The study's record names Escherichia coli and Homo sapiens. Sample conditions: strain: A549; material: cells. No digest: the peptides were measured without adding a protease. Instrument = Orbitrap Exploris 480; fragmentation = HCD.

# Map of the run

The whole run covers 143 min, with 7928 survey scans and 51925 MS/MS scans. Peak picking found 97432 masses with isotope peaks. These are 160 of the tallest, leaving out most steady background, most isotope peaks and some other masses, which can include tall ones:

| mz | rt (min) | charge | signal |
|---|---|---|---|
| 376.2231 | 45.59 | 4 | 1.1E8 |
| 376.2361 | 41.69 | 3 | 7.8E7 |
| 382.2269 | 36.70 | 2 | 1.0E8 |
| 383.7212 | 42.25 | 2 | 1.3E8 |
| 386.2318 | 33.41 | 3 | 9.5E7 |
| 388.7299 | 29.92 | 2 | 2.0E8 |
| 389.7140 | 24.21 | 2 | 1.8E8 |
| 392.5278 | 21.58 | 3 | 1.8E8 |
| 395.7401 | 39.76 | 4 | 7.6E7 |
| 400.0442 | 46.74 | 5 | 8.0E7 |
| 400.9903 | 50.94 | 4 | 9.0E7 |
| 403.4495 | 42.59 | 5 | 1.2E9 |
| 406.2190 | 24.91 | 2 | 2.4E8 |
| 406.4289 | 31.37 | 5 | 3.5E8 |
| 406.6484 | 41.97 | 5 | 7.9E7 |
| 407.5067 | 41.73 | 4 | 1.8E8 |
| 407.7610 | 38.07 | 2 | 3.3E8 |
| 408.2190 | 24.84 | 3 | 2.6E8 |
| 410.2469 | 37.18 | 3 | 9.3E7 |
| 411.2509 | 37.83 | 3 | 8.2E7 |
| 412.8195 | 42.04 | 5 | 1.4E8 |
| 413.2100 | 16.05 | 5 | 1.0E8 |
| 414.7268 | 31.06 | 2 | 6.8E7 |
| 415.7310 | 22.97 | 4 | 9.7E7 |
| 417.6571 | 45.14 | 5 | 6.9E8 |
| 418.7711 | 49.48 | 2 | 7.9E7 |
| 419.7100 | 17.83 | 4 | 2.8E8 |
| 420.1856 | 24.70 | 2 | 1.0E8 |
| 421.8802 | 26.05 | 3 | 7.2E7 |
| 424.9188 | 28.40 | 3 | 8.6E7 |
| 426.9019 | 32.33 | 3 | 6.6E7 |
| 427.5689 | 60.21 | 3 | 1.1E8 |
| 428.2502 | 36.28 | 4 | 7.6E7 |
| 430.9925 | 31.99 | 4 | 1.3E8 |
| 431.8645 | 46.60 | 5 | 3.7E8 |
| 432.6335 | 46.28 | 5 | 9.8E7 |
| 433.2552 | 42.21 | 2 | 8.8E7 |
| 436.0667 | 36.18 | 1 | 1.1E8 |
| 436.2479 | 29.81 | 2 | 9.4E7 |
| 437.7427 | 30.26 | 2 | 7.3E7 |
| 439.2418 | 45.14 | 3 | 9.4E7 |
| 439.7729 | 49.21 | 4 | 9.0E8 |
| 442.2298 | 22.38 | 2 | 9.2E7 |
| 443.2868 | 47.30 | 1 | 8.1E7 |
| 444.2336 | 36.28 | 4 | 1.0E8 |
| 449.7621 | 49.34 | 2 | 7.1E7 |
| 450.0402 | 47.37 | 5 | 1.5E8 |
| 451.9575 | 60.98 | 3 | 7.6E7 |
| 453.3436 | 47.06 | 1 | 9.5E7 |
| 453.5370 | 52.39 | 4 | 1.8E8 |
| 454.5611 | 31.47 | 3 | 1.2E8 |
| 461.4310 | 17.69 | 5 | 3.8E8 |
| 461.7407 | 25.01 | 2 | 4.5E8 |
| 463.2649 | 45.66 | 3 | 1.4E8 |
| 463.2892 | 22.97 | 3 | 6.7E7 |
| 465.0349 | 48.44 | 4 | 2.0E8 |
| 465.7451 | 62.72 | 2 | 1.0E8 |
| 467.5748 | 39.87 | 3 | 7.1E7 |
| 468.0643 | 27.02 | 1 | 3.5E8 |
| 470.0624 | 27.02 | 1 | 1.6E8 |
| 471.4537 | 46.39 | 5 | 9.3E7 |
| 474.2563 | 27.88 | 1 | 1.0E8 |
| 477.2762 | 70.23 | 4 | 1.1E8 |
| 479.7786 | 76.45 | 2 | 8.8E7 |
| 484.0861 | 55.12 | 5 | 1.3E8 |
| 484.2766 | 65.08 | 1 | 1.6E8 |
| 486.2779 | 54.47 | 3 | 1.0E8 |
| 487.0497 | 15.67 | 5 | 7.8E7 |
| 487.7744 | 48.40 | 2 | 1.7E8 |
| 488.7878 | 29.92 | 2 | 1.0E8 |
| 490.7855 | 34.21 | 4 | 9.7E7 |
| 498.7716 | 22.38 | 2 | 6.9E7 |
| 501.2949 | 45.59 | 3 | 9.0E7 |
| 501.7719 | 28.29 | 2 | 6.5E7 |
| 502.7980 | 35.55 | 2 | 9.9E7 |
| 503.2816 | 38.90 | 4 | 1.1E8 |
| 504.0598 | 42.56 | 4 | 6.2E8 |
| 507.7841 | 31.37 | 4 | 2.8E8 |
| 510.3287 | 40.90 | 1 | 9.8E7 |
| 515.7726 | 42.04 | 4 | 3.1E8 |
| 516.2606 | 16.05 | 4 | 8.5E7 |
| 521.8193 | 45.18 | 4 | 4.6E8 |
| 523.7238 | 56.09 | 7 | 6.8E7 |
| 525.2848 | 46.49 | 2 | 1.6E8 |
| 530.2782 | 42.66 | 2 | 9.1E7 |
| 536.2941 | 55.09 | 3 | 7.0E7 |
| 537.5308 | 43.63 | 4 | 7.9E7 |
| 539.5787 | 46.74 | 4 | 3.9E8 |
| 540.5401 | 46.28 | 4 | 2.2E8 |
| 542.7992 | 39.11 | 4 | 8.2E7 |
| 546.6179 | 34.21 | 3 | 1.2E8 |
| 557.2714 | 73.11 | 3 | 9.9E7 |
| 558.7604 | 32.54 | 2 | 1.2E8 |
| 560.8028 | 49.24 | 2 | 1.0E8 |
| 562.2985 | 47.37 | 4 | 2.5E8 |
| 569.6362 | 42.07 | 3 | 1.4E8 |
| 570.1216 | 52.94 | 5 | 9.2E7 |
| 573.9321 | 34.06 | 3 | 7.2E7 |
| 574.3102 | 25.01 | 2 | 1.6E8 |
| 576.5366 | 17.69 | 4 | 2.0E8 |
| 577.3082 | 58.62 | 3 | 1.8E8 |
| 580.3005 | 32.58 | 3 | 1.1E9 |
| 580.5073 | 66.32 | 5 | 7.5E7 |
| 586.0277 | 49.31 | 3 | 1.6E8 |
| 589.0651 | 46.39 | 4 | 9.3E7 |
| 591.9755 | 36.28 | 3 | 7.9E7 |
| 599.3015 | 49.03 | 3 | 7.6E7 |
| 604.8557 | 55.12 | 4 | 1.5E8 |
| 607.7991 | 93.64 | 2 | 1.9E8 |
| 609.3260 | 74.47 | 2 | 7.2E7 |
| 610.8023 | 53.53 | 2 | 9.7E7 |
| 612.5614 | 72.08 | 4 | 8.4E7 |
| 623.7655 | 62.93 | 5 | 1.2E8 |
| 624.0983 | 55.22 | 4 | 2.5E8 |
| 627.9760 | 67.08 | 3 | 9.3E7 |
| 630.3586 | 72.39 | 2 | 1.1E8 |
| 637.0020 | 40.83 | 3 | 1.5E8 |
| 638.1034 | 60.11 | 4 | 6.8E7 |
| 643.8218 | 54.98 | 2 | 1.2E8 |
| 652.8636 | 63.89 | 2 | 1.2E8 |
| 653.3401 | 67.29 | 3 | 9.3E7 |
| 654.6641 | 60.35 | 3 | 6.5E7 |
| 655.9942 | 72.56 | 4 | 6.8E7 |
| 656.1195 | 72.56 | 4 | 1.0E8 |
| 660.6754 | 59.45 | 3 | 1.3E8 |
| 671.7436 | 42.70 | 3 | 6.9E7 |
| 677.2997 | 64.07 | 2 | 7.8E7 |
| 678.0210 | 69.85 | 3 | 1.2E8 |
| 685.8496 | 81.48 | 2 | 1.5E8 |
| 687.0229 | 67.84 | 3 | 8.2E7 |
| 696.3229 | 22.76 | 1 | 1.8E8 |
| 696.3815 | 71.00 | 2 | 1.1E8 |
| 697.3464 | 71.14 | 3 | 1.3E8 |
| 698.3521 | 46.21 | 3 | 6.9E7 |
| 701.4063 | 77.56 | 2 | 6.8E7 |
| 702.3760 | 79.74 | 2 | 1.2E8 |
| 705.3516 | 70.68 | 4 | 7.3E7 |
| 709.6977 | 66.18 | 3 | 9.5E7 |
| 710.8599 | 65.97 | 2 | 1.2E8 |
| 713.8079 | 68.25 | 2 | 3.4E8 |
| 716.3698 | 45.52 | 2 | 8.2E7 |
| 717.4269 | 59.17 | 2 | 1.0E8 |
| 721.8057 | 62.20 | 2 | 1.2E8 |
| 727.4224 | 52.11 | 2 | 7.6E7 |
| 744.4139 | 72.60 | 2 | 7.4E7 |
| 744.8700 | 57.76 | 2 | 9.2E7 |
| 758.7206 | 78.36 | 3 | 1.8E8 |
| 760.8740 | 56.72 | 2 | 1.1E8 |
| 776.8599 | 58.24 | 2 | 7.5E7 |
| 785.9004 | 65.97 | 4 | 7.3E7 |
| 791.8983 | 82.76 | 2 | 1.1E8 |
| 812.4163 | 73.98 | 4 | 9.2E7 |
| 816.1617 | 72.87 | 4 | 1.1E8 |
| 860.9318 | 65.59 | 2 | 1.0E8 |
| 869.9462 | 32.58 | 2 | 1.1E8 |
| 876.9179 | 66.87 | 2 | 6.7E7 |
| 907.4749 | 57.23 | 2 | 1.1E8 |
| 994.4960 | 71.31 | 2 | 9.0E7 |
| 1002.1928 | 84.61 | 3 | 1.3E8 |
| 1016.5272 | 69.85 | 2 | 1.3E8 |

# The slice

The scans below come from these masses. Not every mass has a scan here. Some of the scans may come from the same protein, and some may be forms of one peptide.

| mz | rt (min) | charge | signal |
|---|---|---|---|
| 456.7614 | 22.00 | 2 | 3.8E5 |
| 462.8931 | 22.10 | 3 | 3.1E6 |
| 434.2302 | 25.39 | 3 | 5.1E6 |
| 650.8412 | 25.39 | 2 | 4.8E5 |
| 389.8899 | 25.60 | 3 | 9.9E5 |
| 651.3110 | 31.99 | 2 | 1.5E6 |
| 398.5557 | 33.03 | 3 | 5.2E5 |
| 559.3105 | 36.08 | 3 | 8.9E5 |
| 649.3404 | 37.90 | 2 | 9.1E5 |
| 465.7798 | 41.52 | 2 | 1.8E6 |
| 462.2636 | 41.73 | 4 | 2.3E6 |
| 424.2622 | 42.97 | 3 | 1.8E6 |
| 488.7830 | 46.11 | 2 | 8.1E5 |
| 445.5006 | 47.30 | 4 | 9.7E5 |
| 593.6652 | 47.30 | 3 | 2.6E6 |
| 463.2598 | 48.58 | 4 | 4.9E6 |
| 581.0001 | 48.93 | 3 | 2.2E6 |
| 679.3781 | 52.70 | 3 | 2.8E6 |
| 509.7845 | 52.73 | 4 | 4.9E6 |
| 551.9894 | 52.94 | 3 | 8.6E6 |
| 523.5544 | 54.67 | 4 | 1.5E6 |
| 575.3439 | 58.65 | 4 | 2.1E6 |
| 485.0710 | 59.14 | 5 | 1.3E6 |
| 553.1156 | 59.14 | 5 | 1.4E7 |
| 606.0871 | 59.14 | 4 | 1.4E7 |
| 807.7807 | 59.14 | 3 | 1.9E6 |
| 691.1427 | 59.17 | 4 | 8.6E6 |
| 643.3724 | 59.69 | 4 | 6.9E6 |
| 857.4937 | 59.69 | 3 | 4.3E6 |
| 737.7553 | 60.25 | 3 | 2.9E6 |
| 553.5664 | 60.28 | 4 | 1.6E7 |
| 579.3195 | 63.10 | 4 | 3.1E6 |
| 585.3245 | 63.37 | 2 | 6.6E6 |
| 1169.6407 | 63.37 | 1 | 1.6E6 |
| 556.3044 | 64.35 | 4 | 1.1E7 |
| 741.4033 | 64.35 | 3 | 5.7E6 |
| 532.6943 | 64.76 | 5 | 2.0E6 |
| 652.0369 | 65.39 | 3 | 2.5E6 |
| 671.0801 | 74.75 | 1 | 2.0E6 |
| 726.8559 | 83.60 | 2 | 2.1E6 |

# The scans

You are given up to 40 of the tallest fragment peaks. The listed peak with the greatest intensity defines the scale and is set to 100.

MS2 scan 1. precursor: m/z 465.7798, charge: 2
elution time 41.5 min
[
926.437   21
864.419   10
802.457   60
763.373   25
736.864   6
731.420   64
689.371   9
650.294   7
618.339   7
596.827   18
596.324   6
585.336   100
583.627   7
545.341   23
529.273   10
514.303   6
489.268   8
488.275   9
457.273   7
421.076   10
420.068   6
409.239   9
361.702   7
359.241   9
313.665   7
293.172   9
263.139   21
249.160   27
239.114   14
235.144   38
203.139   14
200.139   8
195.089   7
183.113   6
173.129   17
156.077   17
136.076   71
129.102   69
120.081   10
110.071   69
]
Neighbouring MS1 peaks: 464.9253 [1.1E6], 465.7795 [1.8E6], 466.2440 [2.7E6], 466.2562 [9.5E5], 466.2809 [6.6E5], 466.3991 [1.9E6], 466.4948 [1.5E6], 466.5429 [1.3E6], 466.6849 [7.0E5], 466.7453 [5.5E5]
Fragment matches: b2-NH3 = 183.113 | b2 = 200.139 | y3 = 359.241 | y5 = 545.341 | y6 = 731.420 | y7 = 802.457
Candidates:
- KAWSVARL (very high)

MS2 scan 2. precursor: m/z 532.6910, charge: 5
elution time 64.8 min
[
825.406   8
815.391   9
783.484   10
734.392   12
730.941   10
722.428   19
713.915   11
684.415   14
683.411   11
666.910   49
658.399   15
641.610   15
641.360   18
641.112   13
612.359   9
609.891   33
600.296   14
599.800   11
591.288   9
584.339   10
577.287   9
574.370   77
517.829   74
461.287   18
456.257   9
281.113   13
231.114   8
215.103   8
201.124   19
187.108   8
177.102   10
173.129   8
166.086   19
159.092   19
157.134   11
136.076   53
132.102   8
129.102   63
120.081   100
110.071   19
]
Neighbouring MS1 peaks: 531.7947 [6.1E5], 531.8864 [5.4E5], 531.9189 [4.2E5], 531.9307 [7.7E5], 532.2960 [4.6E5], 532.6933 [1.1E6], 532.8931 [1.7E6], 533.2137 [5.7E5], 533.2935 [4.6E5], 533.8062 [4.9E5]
Fragment matches: imm(F) = 120.081 | imm(Y) = 136.076 | y7++ = 461.287 | y8++ = 517.829 | y9++ = 574.370 | b10-H2O++ = 591.288 | b10++ = 600.296 | y10++ = 609.891 | y11-NH3++ = 658.399 | y11++ = 666.910 | y12-NH3++ = 722.428 | y12++ = 730.941 | b7-NH3 = 815.391
Candidates:
- QFEKLGEYGFQNALIVRYTRKV (high)

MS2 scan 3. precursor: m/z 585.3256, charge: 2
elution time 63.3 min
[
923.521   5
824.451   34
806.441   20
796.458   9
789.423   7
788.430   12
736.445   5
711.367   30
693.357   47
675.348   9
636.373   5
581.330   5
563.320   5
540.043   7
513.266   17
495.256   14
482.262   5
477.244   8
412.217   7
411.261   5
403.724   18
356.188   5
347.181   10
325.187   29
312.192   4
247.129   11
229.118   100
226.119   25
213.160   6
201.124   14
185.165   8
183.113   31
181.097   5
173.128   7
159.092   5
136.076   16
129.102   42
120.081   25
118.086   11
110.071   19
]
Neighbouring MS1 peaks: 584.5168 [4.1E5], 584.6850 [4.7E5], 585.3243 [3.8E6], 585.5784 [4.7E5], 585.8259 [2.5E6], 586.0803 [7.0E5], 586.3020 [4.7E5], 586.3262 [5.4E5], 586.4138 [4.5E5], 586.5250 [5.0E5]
Fragment matches: y1 = 118.086 | internal LV-CO = 185.165 | internal LV = 213.160 | b2 = 226.119 | y2-H2O = 229.118 | y2 = 247.129 | internal PTL = 312.192 | b3 = 325.187 | internal PTLV = 411.261 | b4 = 412.217 | b5-H2O = 495.256 | b5 = 513.266 | b7-H2O = 693.357 | b7 = 711.367 | a8 = 796.458 | b8-H2O = 806.441 | b8 = 824.451 | b9 = 923.521
Candidates:
- PQVSTPTLVEV (very high)

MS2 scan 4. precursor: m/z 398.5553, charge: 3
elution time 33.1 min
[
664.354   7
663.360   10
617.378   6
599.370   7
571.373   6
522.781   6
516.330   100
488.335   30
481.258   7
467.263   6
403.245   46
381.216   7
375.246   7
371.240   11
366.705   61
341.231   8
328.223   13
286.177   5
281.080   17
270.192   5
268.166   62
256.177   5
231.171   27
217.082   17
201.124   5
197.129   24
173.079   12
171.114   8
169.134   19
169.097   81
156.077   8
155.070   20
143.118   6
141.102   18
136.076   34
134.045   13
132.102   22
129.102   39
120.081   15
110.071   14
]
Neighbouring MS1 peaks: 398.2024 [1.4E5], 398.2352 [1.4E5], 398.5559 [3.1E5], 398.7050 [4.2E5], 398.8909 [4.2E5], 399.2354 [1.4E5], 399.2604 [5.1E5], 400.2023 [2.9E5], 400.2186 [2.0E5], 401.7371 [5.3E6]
Fragment matches: y1 = 132.102 | imm(Y) = 136.076 | b2 = 270.192 | y3-H2O = 286.177 | b3 = 341.231 | b6++ = 381.216 | b8++ = 481.258 | b9-H2O++ = 522.781
Candidates:
- RLAKEYEATL (high)

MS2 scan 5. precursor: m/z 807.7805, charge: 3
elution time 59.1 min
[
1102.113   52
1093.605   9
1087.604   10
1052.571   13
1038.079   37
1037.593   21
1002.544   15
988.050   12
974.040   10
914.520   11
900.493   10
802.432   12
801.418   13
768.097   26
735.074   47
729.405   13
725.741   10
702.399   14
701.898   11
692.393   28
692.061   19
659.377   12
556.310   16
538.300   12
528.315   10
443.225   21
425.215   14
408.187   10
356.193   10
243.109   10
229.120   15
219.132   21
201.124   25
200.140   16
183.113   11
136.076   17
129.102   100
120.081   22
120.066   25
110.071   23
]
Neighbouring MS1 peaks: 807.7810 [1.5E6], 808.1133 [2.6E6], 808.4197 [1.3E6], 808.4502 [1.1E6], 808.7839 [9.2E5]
Fragment matches: y1 = 120.066 | imm(F) = 120.081 | b2-NH3 = 183.113 | b2 = 200.140 | y2-H2O = 201.124 | y2 = 219.132 | b12++ = 701.898 | b12++ isotope = 702.399 | b16++ = 914.520 | b17++ = 988.050 | b18++ = 1037.593 | b19-NH3++ = 1093.605 | b19++ = 1102.113
Candidates:
- KAWSVARLSQKFPKAEFVEVT (high)

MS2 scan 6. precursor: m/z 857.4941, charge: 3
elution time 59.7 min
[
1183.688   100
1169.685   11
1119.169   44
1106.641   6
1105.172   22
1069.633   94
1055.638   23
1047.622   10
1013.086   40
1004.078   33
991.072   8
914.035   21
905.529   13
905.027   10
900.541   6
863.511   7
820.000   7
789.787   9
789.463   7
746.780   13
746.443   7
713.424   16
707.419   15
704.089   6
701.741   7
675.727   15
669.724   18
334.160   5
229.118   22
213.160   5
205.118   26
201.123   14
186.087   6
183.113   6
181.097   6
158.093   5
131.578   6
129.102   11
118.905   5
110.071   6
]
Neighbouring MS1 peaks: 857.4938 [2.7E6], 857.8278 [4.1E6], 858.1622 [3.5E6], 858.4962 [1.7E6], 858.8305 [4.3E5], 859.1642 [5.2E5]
Fragment matches: a2 = 158.093 | b2 = 186.087 | internal VE-CO = 201.123 | y2 = 205.118 | internal IV = 213.160 | internal VE = 229.118 | y3 = 334.160 | b14++ = 820.000 | b15++ = 863.511 | b16-H2O++ = 905.027 | b16-NH3++ = 905.529 | b16++ = 914.035 | b18-H2O++ = 1004.078 | b18++ = 1013.086 | b19++ = 1069.633 | b20++ = 1119.169 | b21++ = 1183.688
Candidates:
- NALIVRYTRKVPQVSTPTLVEVS (high)

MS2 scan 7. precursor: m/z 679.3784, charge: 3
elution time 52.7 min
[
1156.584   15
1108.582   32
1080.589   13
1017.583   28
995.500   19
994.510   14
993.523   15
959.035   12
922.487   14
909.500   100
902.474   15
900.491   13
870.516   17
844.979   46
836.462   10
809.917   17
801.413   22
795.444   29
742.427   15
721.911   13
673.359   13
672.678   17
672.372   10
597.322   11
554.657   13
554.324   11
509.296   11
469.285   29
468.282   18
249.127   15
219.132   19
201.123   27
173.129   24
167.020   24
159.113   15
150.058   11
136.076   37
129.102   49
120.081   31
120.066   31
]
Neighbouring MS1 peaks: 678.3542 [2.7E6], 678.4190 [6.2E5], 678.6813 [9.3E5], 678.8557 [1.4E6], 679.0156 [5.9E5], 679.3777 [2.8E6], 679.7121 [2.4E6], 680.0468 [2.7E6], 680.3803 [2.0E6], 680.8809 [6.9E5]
Relative to scan 5, this peptide measures about 385.21 Da lighter. Shared peaks include that scan's y1 and y2. Moved by the same mass, divided by the ion's charge: scan 5's b12++ to 509.296 (b9++ here), b16++ to 721.911 (b13++ here), b17++ to 795.444 (b14++ here), b18++ to 844.979 (b15++ here), b19++ to 909.500 (b16++ here).
Fragment matches: y1 = 120.066 | imm(F) = 120.081 | a2 = 159.113 | y2-H2O = 201.123 | y2 = 219.132 | b9++ = 509.296 | internal PKAEFV = 672.372 | b13++ = 721.911 | b7 = 742.427 | b14++ = 795.444 | b15-NH3++ = 836.462 | b15++ = 844.979 | b8 = 870.516 | b16-H2O++ = 900.491 | b16++ = 909.500 | y8 = 922.487 | b17++ = 959.035 | b9 = 1017.583
Candidates:
- SVARLSQKFPKAEFVEVT (very high)

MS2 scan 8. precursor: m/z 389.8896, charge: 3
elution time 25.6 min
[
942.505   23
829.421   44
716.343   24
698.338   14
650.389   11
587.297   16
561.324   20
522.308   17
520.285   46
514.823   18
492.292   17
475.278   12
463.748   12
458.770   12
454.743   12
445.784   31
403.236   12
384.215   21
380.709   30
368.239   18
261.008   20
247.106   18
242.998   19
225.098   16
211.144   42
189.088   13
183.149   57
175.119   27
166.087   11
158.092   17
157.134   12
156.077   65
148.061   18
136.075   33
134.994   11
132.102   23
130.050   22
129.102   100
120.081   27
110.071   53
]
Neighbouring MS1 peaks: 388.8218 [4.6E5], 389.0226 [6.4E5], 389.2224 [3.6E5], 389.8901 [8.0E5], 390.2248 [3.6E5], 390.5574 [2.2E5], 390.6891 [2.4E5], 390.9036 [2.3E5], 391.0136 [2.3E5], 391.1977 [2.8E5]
Fragment matches: imm(H) = 110.071 | y1 = 132.102 | prec-NH3+++ = 384.215 | b8-NH3++ = 458.770 | y9++ = 520.285 | y5 = 587.297 | y6-H2O = 698.338 | y6 = 716.343 | y7 = 829.421 | y8 = 942.505
Candidates:
- KPLLEKSHCI (very high)

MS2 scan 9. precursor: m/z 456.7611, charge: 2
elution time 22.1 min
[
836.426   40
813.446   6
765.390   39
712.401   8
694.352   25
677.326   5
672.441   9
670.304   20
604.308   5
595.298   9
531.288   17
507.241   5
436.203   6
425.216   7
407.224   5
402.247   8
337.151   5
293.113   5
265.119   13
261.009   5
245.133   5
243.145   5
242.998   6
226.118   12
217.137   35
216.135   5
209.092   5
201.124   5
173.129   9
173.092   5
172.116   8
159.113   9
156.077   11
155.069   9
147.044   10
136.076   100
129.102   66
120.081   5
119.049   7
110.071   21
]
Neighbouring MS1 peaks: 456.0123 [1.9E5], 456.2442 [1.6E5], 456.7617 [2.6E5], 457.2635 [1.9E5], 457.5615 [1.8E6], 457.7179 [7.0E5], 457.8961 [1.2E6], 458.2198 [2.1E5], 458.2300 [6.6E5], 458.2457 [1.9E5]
Fragment matches: imm(H) = 110.071 | y1 = 156.077 | a2 = 173.129 | b2 = 201.124 | y7++ = 407.224 | y6 = 712.401 | y7 = 813.446
Candidates:
- VTDLTKVH (high)
Likely interfering peptide: YENKAAYERQV, charge 3, m/z 457.56; its peaks: b2 = 293.113 | y3 = 402.247 | y4 = 531.288 | b6 = 677.326 | y5 = 694.352 | y6 = 765.390 | y7 = 836.426

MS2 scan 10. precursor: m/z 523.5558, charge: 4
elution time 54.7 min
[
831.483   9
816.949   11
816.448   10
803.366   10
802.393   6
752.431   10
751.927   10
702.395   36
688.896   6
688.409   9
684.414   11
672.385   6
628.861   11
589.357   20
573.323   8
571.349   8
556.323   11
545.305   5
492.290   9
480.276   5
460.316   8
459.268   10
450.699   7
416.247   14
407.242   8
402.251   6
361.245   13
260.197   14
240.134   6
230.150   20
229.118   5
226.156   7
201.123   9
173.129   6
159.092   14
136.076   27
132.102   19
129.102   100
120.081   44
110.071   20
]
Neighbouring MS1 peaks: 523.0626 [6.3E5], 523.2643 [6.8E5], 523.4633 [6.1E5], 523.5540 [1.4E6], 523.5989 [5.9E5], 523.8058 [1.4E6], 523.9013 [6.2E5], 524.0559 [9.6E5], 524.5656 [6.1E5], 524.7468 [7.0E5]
Fragment matches: imm(F) = 120.081 | y1 = 132.102 | internal LS-CO = 173.129 | internal LS = 201.123 | internal PK = 226.156 | internal VE = 229.118 | internal TK = 230.150 | y2 = 260.197 | y3 = 361.245 | b7-H2O++ = 407.242 | b7++ = 416.247 | y4 = 460.316 | b5 = 556.323 | y5-H2O = 571.349 | y5 = 589.357 | b11++ = 628.861 | b6 = 684.414 | b12++ = 702.395 | b13++ = 751.927 | b13++ isotope = 752.431 | b14++ = 816.448 | b14++ isotope = 816.949 | b7 = 831.483
Candidates:
- ARLSQKFPKAEFVEVTKL (very high)

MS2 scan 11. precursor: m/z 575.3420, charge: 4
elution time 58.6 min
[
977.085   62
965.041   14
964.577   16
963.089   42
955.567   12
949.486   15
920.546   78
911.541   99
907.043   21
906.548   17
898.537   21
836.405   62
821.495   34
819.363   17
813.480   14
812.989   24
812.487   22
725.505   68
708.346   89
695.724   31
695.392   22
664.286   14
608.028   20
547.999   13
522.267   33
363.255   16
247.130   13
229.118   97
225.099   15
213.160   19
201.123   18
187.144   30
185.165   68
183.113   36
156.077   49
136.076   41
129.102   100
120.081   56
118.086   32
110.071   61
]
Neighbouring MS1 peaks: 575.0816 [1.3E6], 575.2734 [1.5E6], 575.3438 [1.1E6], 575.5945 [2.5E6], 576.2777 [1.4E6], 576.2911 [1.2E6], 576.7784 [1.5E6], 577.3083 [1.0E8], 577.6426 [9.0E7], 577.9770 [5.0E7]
Fragment matches: y1 = 118.086 | imm(Y) = 136.076 | y2-H2O = 229.118 | y2 = 247.130 | b14+++ = 547.999 | b14-H2O++ = 812.487 | b14-NH3++ = 812.989 | b14++ = 821.495 | b16-H2O++ = 911.541 | b16++ = 920.546 | b17++ = 977.085
Candidates:
- LIVRYTRKVPQVSTPTLVEV (high)

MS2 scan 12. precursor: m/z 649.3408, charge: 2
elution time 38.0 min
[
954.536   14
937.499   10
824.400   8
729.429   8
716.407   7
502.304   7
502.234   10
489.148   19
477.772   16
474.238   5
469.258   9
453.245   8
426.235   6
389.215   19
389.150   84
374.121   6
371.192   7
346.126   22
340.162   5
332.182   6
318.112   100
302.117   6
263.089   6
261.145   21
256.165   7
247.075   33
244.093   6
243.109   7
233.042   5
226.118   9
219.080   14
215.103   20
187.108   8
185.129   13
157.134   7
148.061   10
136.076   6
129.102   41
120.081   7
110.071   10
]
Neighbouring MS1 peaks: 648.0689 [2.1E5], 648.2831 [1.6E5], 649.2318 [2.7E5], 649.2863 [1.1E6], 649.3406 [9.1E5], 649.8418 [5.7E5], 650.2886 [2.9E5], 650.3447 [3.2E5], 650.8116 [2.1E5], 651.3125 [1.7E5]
Fragment matches: a2 = 187.108 | b2 = 215.103 | y2-H2O = 243.109 | y2-NH3 = 244.093 | y3 = 389.215 | y8-NH3++ = 469.258 | y8++ = 477.772 | y4 = 502.304 | y6 = 729.429 | y8 = 954.536
Candidates:
- VDEPQNLIKQN (very high)

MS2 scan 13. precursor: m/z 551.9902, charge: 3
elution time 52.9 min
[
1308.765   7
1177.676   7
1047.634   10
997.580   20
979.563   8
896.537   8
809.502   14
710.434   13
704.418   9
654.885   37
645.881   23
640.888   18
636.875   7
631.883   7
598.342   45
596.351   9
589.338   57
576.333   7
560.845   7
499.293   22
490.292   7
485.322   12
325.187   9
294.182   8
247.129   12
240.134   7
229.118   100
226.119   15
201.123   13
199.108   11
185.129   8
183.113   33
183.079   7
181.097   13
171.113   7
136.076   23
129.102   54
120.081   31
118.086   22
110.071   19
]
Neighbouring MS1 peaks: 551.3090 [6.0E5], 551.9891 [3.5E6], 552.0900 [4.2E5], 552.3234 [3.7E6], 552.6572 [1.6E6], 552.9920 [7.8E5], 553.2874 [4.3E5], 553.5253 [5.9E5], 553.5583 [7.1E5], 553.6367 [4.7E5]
Relative to scan 3, the neutral mass is about 484.31 Da heavier. Recurring here: that scan's y1 and y2. Moved by the same mass: that scan's b2 to 710.434 (b6 here), b3 to 809.502 (b7 here), b4 to 896.537 (b8 here), b5 to 997.580 (b9 here), b8 to 1308.765 (b12 here).
Fragment matches: y1 = 118.086 | internal TP-CO = 171.113 | internal TP-H2O = 181.097 | internal TP = 199.108 | internal PQ = 226.119 | y2-H2O = 229.118 | y2 = 247.129 | internal VPQ = 325.187 | b4 = 485.322 | b9-H2O++ = 490.292 | b9++ = 499.293 | b11-H2O++ = 589.338 | b11++ = 598.342 | b12-H2O++ = 645.881 | b12++ = 654.885 | b13++ = 704.418 | b6 = 710.434 | b7 = 809.502 | b8 = 896.537 | b9-H2O = 979.563 | b9 = 997.580 | b11-H2O = 1177.676 | b12 = 1308.765
Candidates:
- TRKVPQVSTPTLVEV (very high)

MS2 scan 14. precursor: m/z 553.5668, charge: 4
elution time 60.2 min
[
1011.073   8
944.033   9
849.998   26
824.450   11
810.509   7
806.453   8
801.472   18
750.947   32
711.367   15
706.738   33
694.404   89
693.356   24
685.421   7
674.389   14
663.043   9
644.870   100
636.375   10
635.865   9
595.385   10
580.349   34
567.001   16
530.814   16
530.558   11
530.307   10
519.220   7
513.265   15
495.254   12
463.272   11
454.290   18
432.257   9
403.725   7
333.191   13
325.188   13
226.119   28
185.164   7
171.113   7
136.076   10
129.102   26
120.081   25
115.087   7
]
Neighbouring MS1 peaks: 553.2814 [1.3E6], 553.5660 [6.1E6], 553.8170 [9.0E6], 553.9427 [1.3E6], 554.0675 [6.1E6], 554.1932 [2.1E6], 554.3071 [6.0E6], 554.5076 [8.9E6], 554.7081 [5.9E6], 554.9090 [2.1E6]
Against scan 3, the neutral mass is about 1041.60 Da heavier. The peaks in common include that scan's b2, b3, b5, b7 and b8.
Fragment matches: internal LG = 171.113 | b2 = 226.119 | b3 = 325.188 | y3 = 333.191 | y4 = 432.257 | y13+++ = 463.272 | b5-H2O = 495.254 | b5 = 513.265 | y10++ = 530.814 | y16+++ = 567.001 | y11++ = 580.349 | y12-H2O++ = 635.865 | y12++ = 644.870 | b7-H2O = 693.356 | y13++ = 694.404 | b7 = 711.367 | y14++ = 750.947 | y15++ = 801.472 | b8 = 824.450 | y16++ = 849.998 | y18++ = 944.033
Candidates:
- PQVSTPTLVEVSRSLGKVGTR (very high)

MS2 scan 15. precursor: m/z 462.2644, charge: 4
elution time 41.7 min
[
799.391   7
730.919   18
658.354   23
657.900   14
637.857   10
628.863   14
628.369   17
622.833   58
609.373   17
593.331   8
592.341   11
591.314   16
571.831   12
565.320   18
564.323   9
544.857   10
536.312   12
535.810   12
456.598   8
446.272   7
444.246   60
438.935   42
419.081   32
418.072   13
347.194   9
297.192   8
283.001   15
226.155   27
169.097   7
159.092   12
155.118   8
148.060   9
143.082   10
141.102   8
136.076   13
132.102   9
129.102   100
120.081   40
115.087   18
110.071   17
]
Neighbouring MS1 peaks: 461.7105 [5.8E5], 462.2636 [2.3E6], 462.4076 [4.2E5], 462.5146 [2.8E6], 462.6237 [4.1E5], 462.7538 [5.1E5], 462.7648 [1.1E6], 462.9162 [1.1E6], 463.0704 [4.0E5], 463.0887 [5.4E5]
Fragment matches: imm(F) = 120.081 | y1 = 148.060 | imm(W) = 159.092 | internal PKA = 297.192 | y3 = 347.194 | y4 = 444.246 | b10++ = 564.323 | y5 = 591.314 | b11++ = 628.369 | y11-H2O++ = 628.863 | y13++ = 730.919
Candidates:
- KAWSVARLSQKFPKAE (high)

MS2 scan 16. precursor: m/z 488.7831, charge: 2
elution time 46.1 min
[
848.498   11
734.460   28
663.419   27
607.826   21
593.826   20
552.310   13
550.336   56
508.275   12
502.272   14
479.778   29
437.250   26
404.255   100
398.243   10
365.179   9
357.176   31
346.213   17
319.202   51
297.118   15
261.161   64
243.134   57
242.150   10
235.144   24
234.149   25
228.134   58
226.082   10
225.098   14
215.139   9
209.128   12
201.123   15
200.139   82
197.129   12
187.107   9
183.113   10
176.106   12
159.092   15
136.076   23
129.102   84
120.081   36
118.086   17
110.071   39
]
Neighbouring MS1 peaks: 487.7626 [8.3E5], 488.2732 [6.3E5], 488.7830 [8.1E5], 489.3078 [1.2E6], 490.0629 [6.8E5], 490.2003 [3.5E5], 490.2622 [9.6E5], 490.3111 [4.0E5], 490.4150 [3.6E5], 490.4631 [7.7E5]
Fragment matches: imm(Y) = 136.076 | b2-H2O = 225.098 | b2-NH3 = 226.082 | b3-NH3 = 297.118 | b7++ = 398.243 | y3 = 437.250 | prec-H2O++ = 479.778 | y4 = 550.336 | y5 = 663.419 | y6 = 734.460 | y7 = 848.498
Candidates:
- QNALIVRY (high)
- QNALLVRY (very low)
I/L variants: identical fragment masses.

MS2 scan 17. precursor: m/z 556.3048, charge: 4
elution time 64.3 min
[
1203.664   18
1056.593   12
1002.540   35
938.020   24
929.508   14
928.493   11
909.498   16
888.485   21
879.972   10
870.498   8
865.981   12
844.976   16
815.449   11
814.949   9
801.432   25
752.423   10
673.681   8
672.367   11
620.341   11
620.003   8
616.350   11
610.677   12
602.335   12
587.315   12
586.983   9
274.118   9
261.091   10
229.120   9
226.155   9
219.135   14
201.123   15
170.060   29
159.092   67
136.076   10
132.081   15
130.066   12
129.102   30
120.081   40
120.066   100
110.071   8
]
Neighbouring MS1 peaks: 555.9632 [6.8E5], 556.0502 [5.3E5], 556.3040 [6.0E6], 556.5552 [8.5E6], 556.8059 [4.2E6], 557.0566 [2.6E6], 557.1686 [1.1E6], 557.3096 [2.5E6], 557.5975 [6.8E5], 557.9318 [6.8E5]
Compared with scan 7, the neutral mass is about 186.08 Da heavier. Shared peaks include scan 7's y1 and y2. Moved by the same mass, divided by the ion's charge: scan 7's b7 to 928.493 (b8 here), b8 to 1056.593 (b9 here), b9 to 1203.664 (b10 here), b9++ to 602.335 (b10++ here), b13++ to 814.949 (b14++ here).
Fragment matches: y1 = 120.066 | imm(F) = 120.081 | imm(W) = 159.092 | y2-H2O = 201.123 | y2 = 219.135 | internal PK = 226.155 | internal VE = 229.120 | b2 = 274.118 | b10++ = 602.335 | internal PKAEFV = 672.367 | b14++ = 814.949 | b14++ isotope = 815.449 | b15-NH3++ = 879.972 | b15++ = 888.485 | b8 = 928.493 | b16-NH3++ = 929.508 | b16++ = 938.020 | b17++ = 1002.540 | b9 = 1056.593 | b10 = 1203.664
Candidates:
- WSVARLSQKFPKAEFVEVT (very high)

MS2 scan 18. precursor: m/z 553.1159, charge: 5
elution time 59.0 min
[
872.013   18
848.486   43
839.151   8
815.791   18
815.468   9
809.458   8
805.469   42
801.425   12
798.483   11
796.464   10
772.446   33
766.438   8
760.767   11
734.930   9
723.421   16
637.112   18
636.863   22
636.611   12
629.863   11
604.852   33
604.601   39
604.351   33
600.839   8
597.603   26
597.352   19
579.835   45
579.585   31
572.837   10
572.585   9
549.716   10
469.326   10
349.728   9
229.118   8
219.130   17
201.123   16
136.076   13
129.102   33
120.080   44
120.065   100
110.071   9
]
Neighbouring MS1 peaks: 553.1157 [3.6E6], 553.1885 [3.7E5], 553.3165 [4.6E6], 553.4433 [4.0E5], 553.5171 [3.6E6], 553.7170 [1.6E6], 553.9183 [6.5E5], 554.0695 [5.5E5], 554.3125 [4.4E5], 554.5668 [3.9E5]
Fragment matches: y1 = 120.065 | imm(F) = 120.080 | y2-H2O = 201.123 | internal VE = 229.118 | b4 = 469.326 | prec-NH3^5 = 549.716 | b19+++ = 723.421 | b20+++ = 772.446 | b14++ = 798.483 | b21+++ = 805.469 | b22+++ = 848.486 | b15++ = 872.013
Candidates:
- RALKAWSVARLSQKFPKAEFVEVT (high)

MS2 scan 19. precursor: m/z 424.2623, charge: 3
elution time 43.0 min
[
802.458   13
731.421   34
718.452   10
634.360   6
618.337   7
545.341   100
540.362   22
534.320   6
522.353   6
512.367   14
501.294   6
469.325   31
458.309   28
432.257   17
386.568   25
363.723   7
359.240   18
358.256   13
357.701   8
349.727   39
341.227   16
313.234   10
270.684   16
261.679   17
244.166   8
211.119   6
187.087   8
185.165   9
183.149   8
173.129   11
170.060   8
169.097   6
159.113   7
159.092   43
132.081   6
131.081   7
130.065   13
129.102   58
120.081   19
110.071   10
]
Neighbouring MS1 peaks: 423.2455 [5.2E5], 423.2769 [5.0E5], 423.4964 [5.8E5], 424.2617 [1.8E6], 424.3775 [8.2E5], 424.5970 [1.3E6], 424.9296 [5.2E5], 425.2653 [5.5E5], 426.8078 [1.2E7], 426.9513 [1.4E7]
Compared with scan 1, the neutral mass is about 340.22 Da heavier. Shared peaks include scan 1's y3, y5, y6 and y7. Moved by the same mass: that scan's b2 to 540.362 (b5 here).
Fragment matches: imm(W) = 159.092 | b2-NH3 = 211.119 | b5-H2O++ = 261.679 | b5++ = 270.684 | a3 = 313.234 | b3 = 341.227 | y6-NH3++ = 357.701 | y3 = 359.240 | b6++ = 363.723 | y4 = 458.309 | b4 = 469.325 | a5 = 512.367 | b5-H2O = 522.353 | b5 = 540.362 | y5 = 545.341 | y6 = 731.421 | y7 = 802.458
Candidates:
- RALKAWSVARL (very high)

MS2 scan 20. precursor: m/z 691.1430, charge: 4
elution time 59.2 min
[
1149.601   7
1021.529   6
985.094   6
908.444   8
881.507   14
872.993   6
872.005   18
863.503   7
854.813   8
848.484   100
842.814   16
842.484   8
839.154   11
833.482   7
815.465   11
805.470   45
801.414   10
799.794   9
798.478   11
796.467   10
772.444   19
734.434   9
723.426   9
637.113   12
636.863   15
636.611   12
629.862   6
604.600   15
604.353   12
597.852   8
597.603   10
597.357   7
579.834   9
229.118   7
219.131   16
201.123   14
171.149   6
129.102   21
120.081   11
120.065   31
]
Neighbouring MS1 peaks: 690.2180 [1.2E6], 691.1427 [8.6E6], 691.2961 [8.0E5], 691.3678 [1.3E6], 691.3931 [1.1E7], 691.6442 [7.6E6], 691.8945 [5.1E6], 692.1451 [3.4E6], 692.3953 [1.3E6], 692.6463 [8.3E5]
The same neutral mass as scan 18, at another charge and at about the same time. Recurring here: that scan's b14++, b15++, b19+++, b20+++, b21+++, b22+++ and y1.
Fragment matches: y1 = 120.065 | imm(F) = 120.081 | y2-H2O = 201.123 | y2 = 219.131 | internal VE = 229.118 | b19+++ = 723.426 | b13++ = 734.434 | b20+++ = 772.444 | b14++ = 798.478 | b21+++ = 805.470 | b22+++ = 848.484 | b15-NH3++ = 863.503 | b15++ = 872.005 | b23+++ = 881.507 | y10-NH3 = 1149.601
Candidates:
- RALKAWSVARLSQKFPKAEFVEVT (high)

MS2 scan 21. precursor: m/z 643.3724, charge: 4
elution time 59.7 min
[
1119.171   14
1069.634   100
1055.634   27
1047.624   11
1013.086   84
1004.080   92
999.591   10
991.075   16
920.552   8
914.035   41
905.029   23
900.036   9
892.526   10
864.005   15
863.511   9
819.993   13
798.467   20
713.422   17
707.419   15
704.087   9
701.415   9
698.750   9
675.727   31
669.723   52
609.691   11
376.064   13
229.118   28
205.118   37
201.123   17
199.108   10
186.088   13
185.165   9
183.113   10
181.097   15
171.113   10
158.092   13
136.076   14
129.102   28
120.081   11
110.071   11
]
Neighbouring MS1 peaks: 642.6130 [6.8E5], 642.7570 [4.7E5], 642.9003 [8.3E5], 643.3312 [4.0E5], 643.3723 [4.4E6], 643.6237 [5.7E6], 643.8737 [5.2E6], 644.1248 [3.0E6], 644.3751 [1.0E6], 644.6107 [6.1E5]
The same neutral mass as scan 6, in a different charge state and at about the same time. Recurring here: scan 6's b2, b14++, b15++, b16++, b18++, b19++, b20++ and y2.
Fragment matches: imm(Y) = 136.076 | a2 = 158.092 | internal TP-CO = 171.113 | internal TP-H2O = 181.097 | b2 = 186.088 | internal TP = 199.108 | internal VE-CO = 201.123 | y2 = 205.118 | internal VE = 229.118 | b16+++ = 609.691 | b18+++ = 675.727 | b19+++ = 713.422 | b14++ = 819.993 | b15++ = 863.511 | b15++ isotope = 864.005 | b16-H2O++ = 905.029 | b16++ = 914.035 | b18-H2O++ = 1004.080 | b18++ = 1013.086 | b19++ = 1069.634 | b20++ = 1119.171
Candidates:
- NALIVRYTRKVPQVSTPTLVEVS (high)

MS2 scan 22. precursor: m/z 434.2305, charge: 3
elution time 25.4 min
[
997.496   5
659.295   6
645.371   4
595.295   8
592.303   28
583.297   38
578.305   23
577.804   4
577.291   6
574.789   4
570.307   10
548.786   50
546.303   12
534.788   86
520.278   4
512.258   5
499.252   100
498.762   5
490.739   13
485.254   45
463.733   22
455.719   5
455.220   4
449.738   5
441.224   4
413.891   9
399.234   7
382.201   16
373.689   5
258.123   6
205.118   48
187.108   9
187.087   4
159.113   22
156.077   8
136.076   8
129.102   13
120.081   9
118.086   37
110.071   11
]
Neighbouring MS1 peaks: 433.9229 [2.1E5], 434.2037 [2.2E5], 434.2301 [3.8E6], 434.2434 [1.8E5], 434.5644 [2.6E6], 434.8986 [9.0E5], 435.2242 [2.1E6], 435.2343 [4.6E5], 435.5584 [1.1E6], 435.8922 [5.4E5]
Fragment matches: imm(H) = 110.071 | y1 = 118.086 | imm(Y) = 136.076 | y2-H2O = 187.108 | y2 = 205.118 | b6-NH3++ = 373.689 | b6++ = 382.201 | b7-NH3++ = 455.220 | b7++ = 463.733 | b8-NH3++ = 490.739 | b8++ = 499.252 | b4-NH3 = 520.278 | b9++ = 548.786 | b10-H2O++ = 583.297 | b10++ = 592.303 | b8 = 997.496
Candidates:
- SRRHPEYAVSV (very high)
Likely interfering peptide: RELFVM(ox)AREH, charge 3, m/z 435.22; its peaks: y1 = 156.077 | b3 = 399.234 | y4 = 512.258 | b4 = 546.303 | b5 = 645.371 | y5 = 659.295

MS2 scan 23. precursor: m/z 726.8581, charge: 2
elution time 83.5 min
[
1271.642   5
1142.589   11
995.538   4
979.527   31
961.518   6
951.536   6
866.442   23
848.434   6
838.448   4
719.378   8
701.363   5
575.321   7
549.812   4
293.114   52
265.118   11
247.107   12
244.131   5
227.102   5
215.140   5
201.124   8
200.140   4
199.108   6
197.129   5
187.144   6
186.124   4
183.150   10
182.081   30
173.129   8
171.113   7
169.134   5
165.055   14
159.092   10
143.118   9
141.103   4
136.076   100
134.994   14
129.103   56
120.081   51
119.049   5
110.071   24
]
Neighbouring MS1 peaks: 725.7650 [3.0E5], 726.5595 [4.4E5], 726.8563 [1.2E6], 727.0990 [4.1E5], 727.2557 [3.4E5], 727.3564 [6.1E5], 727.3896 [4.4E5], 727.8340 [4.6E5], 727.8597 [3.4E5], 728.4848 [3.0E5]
Fragment matches: imm(F) = 120.081 | imm(Y) = 136.076 | internal LG-CO = 143.118 | internal LG = 171.113 | y1 = 182.081 | b2-NH3 = 227.102 | b2 = 244.131 | y2-H2O = 293.114 | b5 = 575.321 | b7-H2O = 701.363 | b7 = 719.378 | a8 = 838.448 | b8-H2O = 848.434 | b8 = 866.442 | a9 = 951.536 | b9-H2O = 961.518 | b9 = 979.527 | b10 = 1142.589 | b11 = 1271.642
Candidates:
- KDAFLGSFLYEY (very high)

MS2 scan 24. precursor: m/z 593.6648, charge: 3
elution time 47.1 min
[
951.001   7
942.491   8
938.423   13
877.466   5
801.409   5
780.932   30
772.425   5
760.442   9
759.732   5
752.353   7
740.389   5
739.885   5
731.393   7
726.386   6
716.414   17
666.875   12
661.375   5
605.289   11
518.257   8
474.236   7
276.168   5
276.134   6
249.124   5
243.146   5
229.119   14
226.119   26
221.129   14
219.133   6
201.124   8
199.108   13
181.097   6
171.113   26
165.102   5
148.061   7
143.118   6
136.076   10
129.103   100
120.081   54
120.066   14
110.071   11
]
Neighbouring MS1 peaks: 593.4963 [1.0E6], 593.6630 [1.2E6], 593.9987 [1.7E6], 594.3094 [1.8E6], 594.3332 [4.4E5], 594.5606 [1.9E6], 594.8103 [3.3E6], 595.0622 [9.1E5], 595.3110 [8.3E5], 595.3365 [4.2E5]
Compared with scan 7, this peptide measures about 257.14 Da lighter. The peaks in common include that scan's y1 and y2. Shifted by that mass, divided by the ion's charge: scan 7's b9 to 760.442 (b6 here), b14++ to 666.875 (b11++ here), b15++ to 716.414 (b12++ here), b16++ to 780.932 (b13++ here).
Fragment matches: y1 = 120.066 | imm(F) = 120.081 | y2-H2O = 201.124 | y2 = 219.133 | b4++ = 243.146 | b11++ = 666.875 | b12++ = 716.414 | b6 = 760.442 | b13-NH3++ = 772.425 | b13++ = 780.932
Candidates:
- RLSQKFPKAEFVEVT (high)
Likely interfering peptide: PTFQFFKKGQKVGEFSGANKE, charge 4, m/z 594.31; its peaks: y1 = 148.061 | b2 = 199.108 | b4 = 474.236 | y5 = 518.257 | y6 = 605.289 | y9 = 938.423

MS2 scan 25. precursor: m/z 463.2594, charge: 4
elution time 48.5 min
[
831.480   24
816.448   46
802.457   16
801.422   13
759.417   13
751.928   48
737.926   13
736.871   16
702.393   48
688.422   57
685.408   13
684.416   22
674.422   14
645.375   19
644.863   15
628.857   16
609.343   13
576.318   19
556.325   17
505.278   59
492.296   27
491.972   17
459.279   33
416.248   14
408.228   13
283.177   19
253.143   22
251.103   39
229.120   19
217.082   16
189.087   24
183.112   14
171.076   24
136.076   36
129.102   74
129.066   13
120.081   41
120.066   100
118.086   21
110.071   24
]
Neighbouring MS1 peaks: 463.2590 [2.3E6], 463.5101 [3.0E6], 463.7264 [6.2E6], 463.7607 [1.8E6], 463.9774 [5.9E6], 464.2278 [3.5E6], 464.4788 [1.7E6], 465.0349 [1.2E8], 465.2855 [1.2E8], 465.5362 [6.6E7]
Against scan 24, the neutral mass is about 71.04 Da heavier. Recurring here: that scan's y1. Moved by the same mass, divided by the ion's charge: scan 24's b6 to 831.480 (b7 here), b11++ to 702.393 (b12++ here), b12++ to 751.928 (b13++ here), b13++ to 816.448 (b14++ here).
Fragment matches: y1 = 120.066 | imm(F) = 120.081 | b7++ = 416.248 | b5 = 556.325 | b11++ = 628.857 | b6 = 684.416 | b12++ = 702.393 | b13++ = 751.928 | b14++ = 816.448 | b7 = 831.480
Candidates:
- ARLSQKFPKAEFVEVT (very high)

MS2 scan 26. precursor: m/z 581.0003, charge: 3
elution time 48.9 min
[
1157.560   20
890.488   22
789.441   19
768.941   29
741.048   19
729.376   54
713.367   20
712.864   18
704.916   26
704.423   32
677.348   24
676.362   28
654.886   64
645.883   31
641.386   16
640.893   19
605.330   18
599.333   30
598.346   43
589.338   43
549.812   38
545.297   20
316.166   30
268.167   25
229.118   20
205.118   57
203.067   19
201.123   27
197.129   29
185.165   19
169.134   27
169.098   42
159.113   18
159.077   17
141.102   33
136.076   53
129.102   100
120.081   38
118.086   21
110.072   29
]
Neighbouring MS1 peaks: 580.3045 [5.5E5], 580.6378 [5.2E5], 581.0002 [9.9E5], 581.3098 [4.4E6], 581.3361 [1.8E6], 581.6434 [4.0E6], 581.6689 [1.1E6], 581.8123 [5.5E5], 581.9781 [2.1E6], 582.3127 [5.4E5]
Relative to scan 13, this peptide measures about 87.03 Da heavier. The peaks in common include scan 13's b11++, b12++ and b13++. Shifted by that mass: scan 13's y1 to 205.118 (y2 here).
Fragment matches: y2 = 205.118 | b11-H2O++ = 589.338 | b11++ = 598.346 | b12-H2O++ = 645.883 | b12++ = 654.886 | b13++ = 704.423 | b14++ = 768.941
Candidates:
- TRKVPQVSTPTLVEVS (high)

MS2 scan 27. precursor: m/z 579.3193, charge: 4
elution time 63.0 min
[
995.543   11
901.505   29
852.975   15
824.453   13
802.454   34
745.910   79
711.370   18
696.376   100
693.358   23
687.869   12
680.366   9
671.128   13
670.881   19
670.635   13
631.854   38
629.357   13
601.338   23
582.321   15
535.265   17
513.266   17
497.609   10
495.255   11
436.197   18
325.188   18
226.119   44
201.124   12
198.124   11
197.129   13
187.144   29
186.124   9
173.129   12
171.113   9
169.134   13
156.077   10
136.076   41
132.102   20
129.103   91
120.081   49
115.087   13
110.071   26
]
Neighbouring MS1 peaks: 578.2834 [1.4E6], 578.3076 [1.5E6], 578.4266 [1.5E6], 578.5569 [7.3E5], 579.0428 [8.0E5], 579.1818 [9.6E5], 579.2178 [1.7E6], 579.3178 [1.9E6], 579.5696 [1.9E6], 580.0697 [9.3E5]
Relative to scan 14, this peptide measures about 103.01 Da heavier. Recurring here: that scan's b2, b3, b5, b7 and b8. Shifted by that mass, divided by the ion's charge: that scan's y3 to 436.197 (y4 here), y4 to 535.265 (y5 here), y10++ to 582.321 (y11++ here), y11++ to 631.854 (y12++ here), y12++ to 696.376 (y13++ here).
Fragment matches: internal LG = 171.113 | internal SL-CO = 173.129 | internal GK = 186.124 | a2 = 198.124 | internal SL = 201.124 | b2 = 226.119 | b3 = 325.188 | y4 = 436.197 | b5-H2O = 495.255 | y14+++ = 497.609 | b5 = 513.266 | y5 = 535.265 | y11++ = 582.321 | y17+++ = 601.338 | y12++ = 631.854 | y13-NH3++ = 687.869 | b7-H2O = 693.358 | y13++ = 696.376 | b7 = 711.370 | y14++ = 745.910 | y15++ = 802.454 | b8 = 824.453 | y16++ = 852.975 | y17++ = 901.505 | y19++ = 995.543
Candidates:
- PQVSTPTLVEVSRSLGKVGTRC (very high)

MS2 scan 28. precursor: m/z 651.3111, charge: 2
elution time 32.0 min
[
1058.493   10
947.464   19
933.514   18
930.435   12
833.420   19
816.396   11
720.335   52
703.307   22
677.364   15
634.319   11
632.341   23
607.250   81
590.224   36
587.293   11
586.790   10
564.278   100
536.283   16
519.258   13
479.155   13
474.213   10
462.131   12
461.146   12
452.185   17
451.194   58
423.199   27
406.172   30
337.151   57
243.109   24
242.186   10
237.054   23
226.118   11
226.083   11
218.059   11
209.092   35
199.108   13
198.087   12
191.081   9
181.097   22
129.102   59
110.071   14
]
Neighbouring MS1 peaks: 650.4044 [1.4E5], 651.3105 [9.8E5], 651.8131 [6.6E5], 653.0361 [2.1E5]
Fragment matches: a2 = 199.108 | b2-H2O = 209.092 | internal NC = 218.059 | internal PQ = 226.118 | y2 = 237.054 | internal IK = 242.186 | internal QN = 243.109 | b3-H2O = 337.151 | b4-H2O = 451.194 | y4-H2O = 461.146 | y4-NH3 = 462.131 | internal KQNC = 474.213 | y4 = 479.155 | b5-H2O = 564.278 | y10++ = 586.790 | y10++ isotope = 587.293 | y5-NH3 = 590.224 | y5 = 607.250 | b6-H2O = 677.364 | y6-NH3 = 703.307 | y6 = 720.335 | y7-NH3 = 816.396 | y7 = 833.420 | y8-NH3 = 930.435 | b8-H2O = 933.514 | y8 = 947.464 | y9-NH3 = 1058.493
Candidates:
- EPQNLIKQNCD (very high)

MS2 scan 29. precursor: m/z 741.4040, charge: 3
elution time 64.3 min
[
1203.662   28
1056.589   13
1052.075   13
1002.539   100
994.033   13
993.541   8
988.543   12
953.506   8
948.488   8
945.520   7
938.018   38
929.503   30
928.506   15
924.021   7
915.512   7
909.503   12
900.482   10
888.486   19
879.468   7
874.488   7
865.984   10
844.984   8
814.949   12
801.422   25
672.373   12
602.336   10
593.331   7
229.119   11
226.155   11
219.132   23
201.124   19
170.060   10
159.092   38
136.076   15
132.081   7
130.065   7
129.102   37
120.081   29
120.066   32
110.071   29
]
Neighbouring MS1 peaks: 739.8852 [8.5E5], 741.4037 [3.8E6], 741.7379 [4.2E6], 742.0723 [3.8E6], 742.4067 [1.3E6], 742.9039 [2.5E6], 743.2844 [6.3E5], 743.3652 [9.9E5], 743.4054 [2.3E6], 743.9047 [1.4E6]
Same neutral mass as scan 17, at another charge and at about the same time. The peaks in common include that scan's b10, b10++, b14++, b15++, b16++, b17++, y1 and y2.
Fragment matches: y1 = 120.066 | imm(F) = 120.081 | imm(W) = 159.092 | y2-H2O = 201.124 | y2 = 219.132 | internal PK = 226.155 | internal VE = 229.119 | b10-H2O++ = 593.331 | b10++ = 602.336 | internal PKAEFV = 672.373 | b14++ = 814.949 | b15++ = 888.486 | b8 = 928.506 | b16-NH3++ = 929.503 | b16++ = 938.018 | b17-H2O++ = 993.541 | b17-NH3++ = 994.033 | b17++ = 1002.539 | b18++ = 1052.075 | b9 = 1056.589 | b10 = 1203.662
Candidates:
- WSVARLSQKFPKAEFVEVT (high)

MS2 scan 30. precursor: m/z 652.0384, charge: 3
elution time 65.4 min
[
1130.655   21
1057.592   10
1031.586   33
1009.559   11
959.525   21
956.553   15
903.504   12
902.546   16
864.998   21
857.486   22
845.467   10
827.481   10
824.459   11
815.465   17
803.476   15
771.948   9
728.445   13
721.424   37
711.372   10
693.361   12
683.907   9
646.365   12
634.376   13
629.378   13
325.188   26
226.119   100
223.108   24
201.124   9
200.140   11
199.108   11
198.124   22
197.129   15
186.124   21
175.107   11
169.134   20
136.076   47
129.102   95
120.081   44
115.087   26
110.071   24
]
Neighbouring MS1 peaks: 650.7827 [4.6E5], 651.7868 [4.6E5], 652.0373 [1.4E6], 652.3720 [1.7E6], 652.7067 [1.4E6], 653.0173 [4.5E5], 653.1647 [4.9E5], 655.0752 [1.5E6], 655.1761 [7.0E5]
Against scan 14, the neutral mass is about 257.14 Da lighter. Recurring here: scan 14's b2, b3, b7 and b8. Moved by the same mass, divided by the ion's charge: scan 14's y4 to 175.107 (y2 here), y16++ to 721.424 (y14++ here), y18++ to 815.465 (y16++ here).
Fragment matches: y2 = 175.107 | internal GK = 186.124 | a2 = 198.124 | internal TP = 199.108 | internal SL = 201.124 | b2 = 226.119 | b3 = 325.188 | prec-NH3+++ = 646.365 | b7-H2O = 693.361 | b7 = 711.372 | y14++ = 721.424 | y15++ = 771.948 | y8 = 803.476 | y16++ = 815.465 | b8 = 824.459 | y17++ = 864.998 | y9 = 902.546 | y10 = 1031.586 | y11 = 1130.655
Candidates:
- PQVSTPTLVEVSRSLGKVG (very high)

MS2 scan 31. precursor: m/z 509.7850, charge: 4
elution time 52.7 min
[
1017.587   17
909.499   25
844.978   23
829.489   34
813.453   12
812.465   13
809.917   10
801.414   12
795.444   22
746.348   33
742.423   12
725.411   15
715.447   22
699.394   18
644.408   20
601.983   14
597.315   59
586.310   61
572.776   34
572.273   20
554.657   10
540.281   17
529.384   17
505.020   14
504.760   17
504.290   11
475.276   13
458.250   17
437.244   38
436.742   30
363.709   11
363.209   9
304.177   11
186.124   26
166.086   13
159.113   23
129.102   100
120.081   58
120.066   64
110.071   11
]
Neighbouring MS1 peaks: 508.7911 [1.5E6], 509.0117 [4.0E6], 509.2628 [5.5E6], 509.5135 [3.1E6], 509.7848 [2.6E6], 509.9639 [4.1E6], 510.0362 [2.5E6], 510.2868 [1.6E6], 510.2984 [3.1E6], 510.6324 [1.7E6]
Same neutral mass as scan 7, in a different charge state and at about the same time. Recurring here: that scan's b7, b9, b14++, b15++, b16++ and y1.
Fragment matches: y1 = 120.066 | imm(F) = 120.081 | a2 = 159.113 | b7 = 742.423 | b14++ = 795.444 | b15++ = 844.978 | b16++ = 909.499 | b9 = 1017.587
Candidates:
- SVARLSQKFPKAEFVEVT (high)
Likely interfering peptide: RFPGQLNADLRKL, charge 3, m/z 509.96; its peaks: b2 = 304.177 | b4 = 458.250 | y4 = 529.384 | b5 = 586.310 | y5 = 644.408 | b6 = 699.394 | y6 = 715.447 | y7 = 829.489

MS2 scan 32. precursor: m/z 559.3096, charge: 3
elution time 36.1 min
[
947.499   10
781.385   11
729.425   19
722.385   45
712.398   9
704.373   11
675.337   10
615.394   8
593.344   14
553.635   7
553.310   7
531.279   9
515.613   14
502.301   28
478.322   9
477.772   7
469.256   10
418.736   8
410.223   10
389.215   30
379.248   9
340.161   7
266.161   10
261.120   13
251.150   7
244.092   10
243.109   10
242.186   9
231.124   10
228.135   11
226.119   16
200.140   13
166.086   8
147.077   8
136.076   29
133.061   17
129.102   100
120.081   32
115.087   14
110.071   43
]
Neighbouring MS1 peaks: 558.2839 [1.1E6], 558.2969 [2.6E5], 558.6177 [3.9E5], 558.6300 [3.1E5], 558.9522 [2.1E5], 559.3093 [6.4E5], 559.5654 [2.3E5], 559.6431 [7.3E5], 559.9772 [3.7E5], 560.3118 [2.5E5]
Against scan 12, this peptide measures about 378.24 Da heavier. The peaks in common include scan 12's y3, y4, y6 and y8++. Moved by the same mass: scan 12's b2 to 593.344 (b5 here).
Fragment matches: imm(H) = 110.071 | y1 = 133.061 | internal NL-CO = 200.140 | internal PQ = 226.119 | internal NL = 228.135 | internal IK = 242.186 | y2-H2O = 243.109 | y2-NH3 = 244.092 | internal HL = 251.150 | y2 = 261.120 | b2 = 266.161 | internal PQN = 340.161 | b3 = 379.248 | y3 = 389.215 | b7++ = 410.223 | y8-NH3++ = 469.256 | y8++ = 477.772 | b4 = 478.322 | y4 = 502.301 | b9++ = 531.279 | prec-H2O+++ = 553.310 | prec-NH3+++ = 553.635 | b5 = 593.344 | y5 = 615.394 | b6-H2O = 704.373 | y6-NH3 = 712.398 | b6 = 722.385 | y6 = 729.425 | b8 = 947.499
Candidates:
- KHLVDEPQNLIKQN (very high)

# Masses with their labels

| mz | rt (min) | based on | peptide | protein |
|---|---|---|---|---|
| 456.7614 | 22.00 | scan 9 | VTDLTKVH | ALB of Bos taurus, a contaminant |
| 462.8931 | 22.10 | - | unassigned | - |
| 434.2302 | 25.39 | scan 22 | SRRHPEYAVSV | ALB of Bos taurus, a contaminant |
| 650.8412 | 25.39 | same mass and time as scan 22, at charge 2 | SRRHPEYAVSV | ALB of Bos taurus, a contaminant |
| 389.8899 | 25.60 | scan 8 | KPLLEKSHCI | ALB of Bos taurus, a contaminant |
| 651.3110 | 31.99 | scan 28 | EPQNLIKQNCD | ALB of Bos taurus, a contaminant |
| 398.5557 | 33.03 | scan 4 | RLAKEYEATL | ALB of Bos taurus, a contaminant |
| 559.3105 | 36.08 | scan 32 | KHLVDEPQNLIKQN | ALB of Bos taurus, a contaminant |
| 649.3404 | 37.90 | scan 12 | VDEPQNLIKQN | ALB of Bos taurus, a contaminant |
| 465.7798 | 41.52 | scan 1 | KAWSVARL | ALB of Bos taurus, a contaminant |
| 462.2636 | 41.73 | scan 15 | KAWSVARLSQKFPKAE | ALB of Bos taurus, a contaminant |
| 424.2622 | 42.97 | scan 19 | RALKAWSVARL | ALB of Bos taurus, a contaminant |
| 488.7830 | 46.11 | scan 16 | QNALIVRY | ALB of Bos taurus, a contaminant |
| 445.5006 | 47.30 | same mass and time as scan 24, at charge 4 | RLSQKFPKAEFVEVT | ALB of Bos taurus, a contaminant |
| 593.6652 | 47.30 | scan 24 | RLSQKFPKAEFVEVT | ALB of Bos taurus, a contaminant |
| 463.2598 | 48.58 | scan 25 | ARLSQKFPKAEFVEVT | ALB of Bos taurus, a contaminant |
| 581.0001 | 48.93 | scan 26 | TRKVPQVSTPTLVEVS | ALB of Bos taurus, a contaminant |
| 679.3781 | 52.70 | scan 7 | SVARLSQKFPKAEFVEVT | ALB of Bos taurus, a contaminant |
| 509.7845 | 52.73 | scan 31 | SVARLSQKFPKAEFVEVT | ALB of Bos taurus, a contaminant |
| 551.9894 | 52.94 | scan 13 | TRKVPQVSTPTLVEV | ALB of Bos taurus, a contaminant |
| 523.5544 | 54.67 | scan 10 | ARLSQKFPKAEFVEVTKL | ALB of Bos taurus, a contaminant |
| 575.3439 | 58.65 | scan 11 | LIVRYTRKVPQVSTPTLVEV | ALB of Bos taurus, a contaminant |
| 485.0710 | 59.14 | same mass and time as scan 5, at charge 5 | KAWSVARLSQKFPKAEFVEVT | ALB of Bos taurus, a contaminant |
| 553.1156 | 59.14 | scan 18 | RALKAWSVARLSQKFPKAEFVEVT | ALB of Bos taurus, a contaminant |
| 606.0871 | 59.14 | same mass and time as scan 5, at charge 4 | KAWSVARLSQKFPKAEFVEVT | ALB of Bos taurus, a contaminant |
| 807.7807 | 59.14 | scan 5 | KAWSVARLSQKFPKAEFVEVT | ALB of Bos taurus, a contaminant |
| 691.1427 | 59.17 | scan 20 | RALKAWSVARLSQKFPKAEFVEVT | ALB of Bos taurus, a contaminant |
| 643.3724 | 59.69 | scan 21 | NALIVRYTRKVPQVSTPTLVEVS | ALB of Bos taurus, a contaminant |
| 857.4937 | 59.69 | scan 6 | NALIVRYTRKVPQVSTPTLVEVS | ALB of Bos taurus, a contaminant |
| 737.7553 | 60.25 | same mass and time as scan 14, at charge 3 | PQVSTPTLVEVSRSLGKVGTR | ALB of Bos taurus, a contaminant |
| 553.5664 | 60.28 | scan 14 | PQVSTPTLVEVSRSLGKVGTR | ALB of Bos taurus, a contaminant |
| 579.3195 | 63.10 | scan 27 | PQVSTPTLVEVSRSLGKVGTRC | ALB of Bos taurus, a contaminant |
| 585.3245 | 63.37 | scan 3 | PQVSTPTLVEV | ALB of Bos taurus, a contaminant |
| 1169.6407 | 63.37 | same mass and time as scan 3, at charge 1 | PQVSTPTLVEV | ALB of Bos taurus, a contaminant |
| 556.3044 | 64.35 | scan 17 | WSVARLSQKFPKAEFVEVT | ALB of Bos taurus, a contaminant |
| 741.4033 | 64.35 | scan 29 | WSVARLSQKFPKAEFVEVT | ALB of Bos taurus, a contaminant |
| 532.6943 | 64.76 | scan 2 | QFEKLGEYGFQNALIVRYTRKV | ALB of Bos taurus, a contaminant |
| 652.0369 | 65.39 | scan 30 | PQVSTPTLVEVSRSLGKVG | ALB of Bos taurus, a contaminant |
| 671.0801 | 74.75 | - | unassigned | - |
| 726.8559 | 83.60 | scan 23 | KDAFLGSFLYEY | ALB of Bos taurus, a contaminant |

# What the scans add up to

- Scans 1, 2, 3, 4, 5, 6, 7, 8, 9, 10, 11, 12, 13, 14, 15, 16, 17, 18, 19, 20, 21, 22, 23, 24, 25, 26, 27, 28, 29, 30, 31 and 32: 28 peptides of Albumin (ALB, P02769, Bos taurus), a common contaminant. These scans cover residues 232-265, 304-313, 346-368, 371-380 and 401-460 of its 607 residues.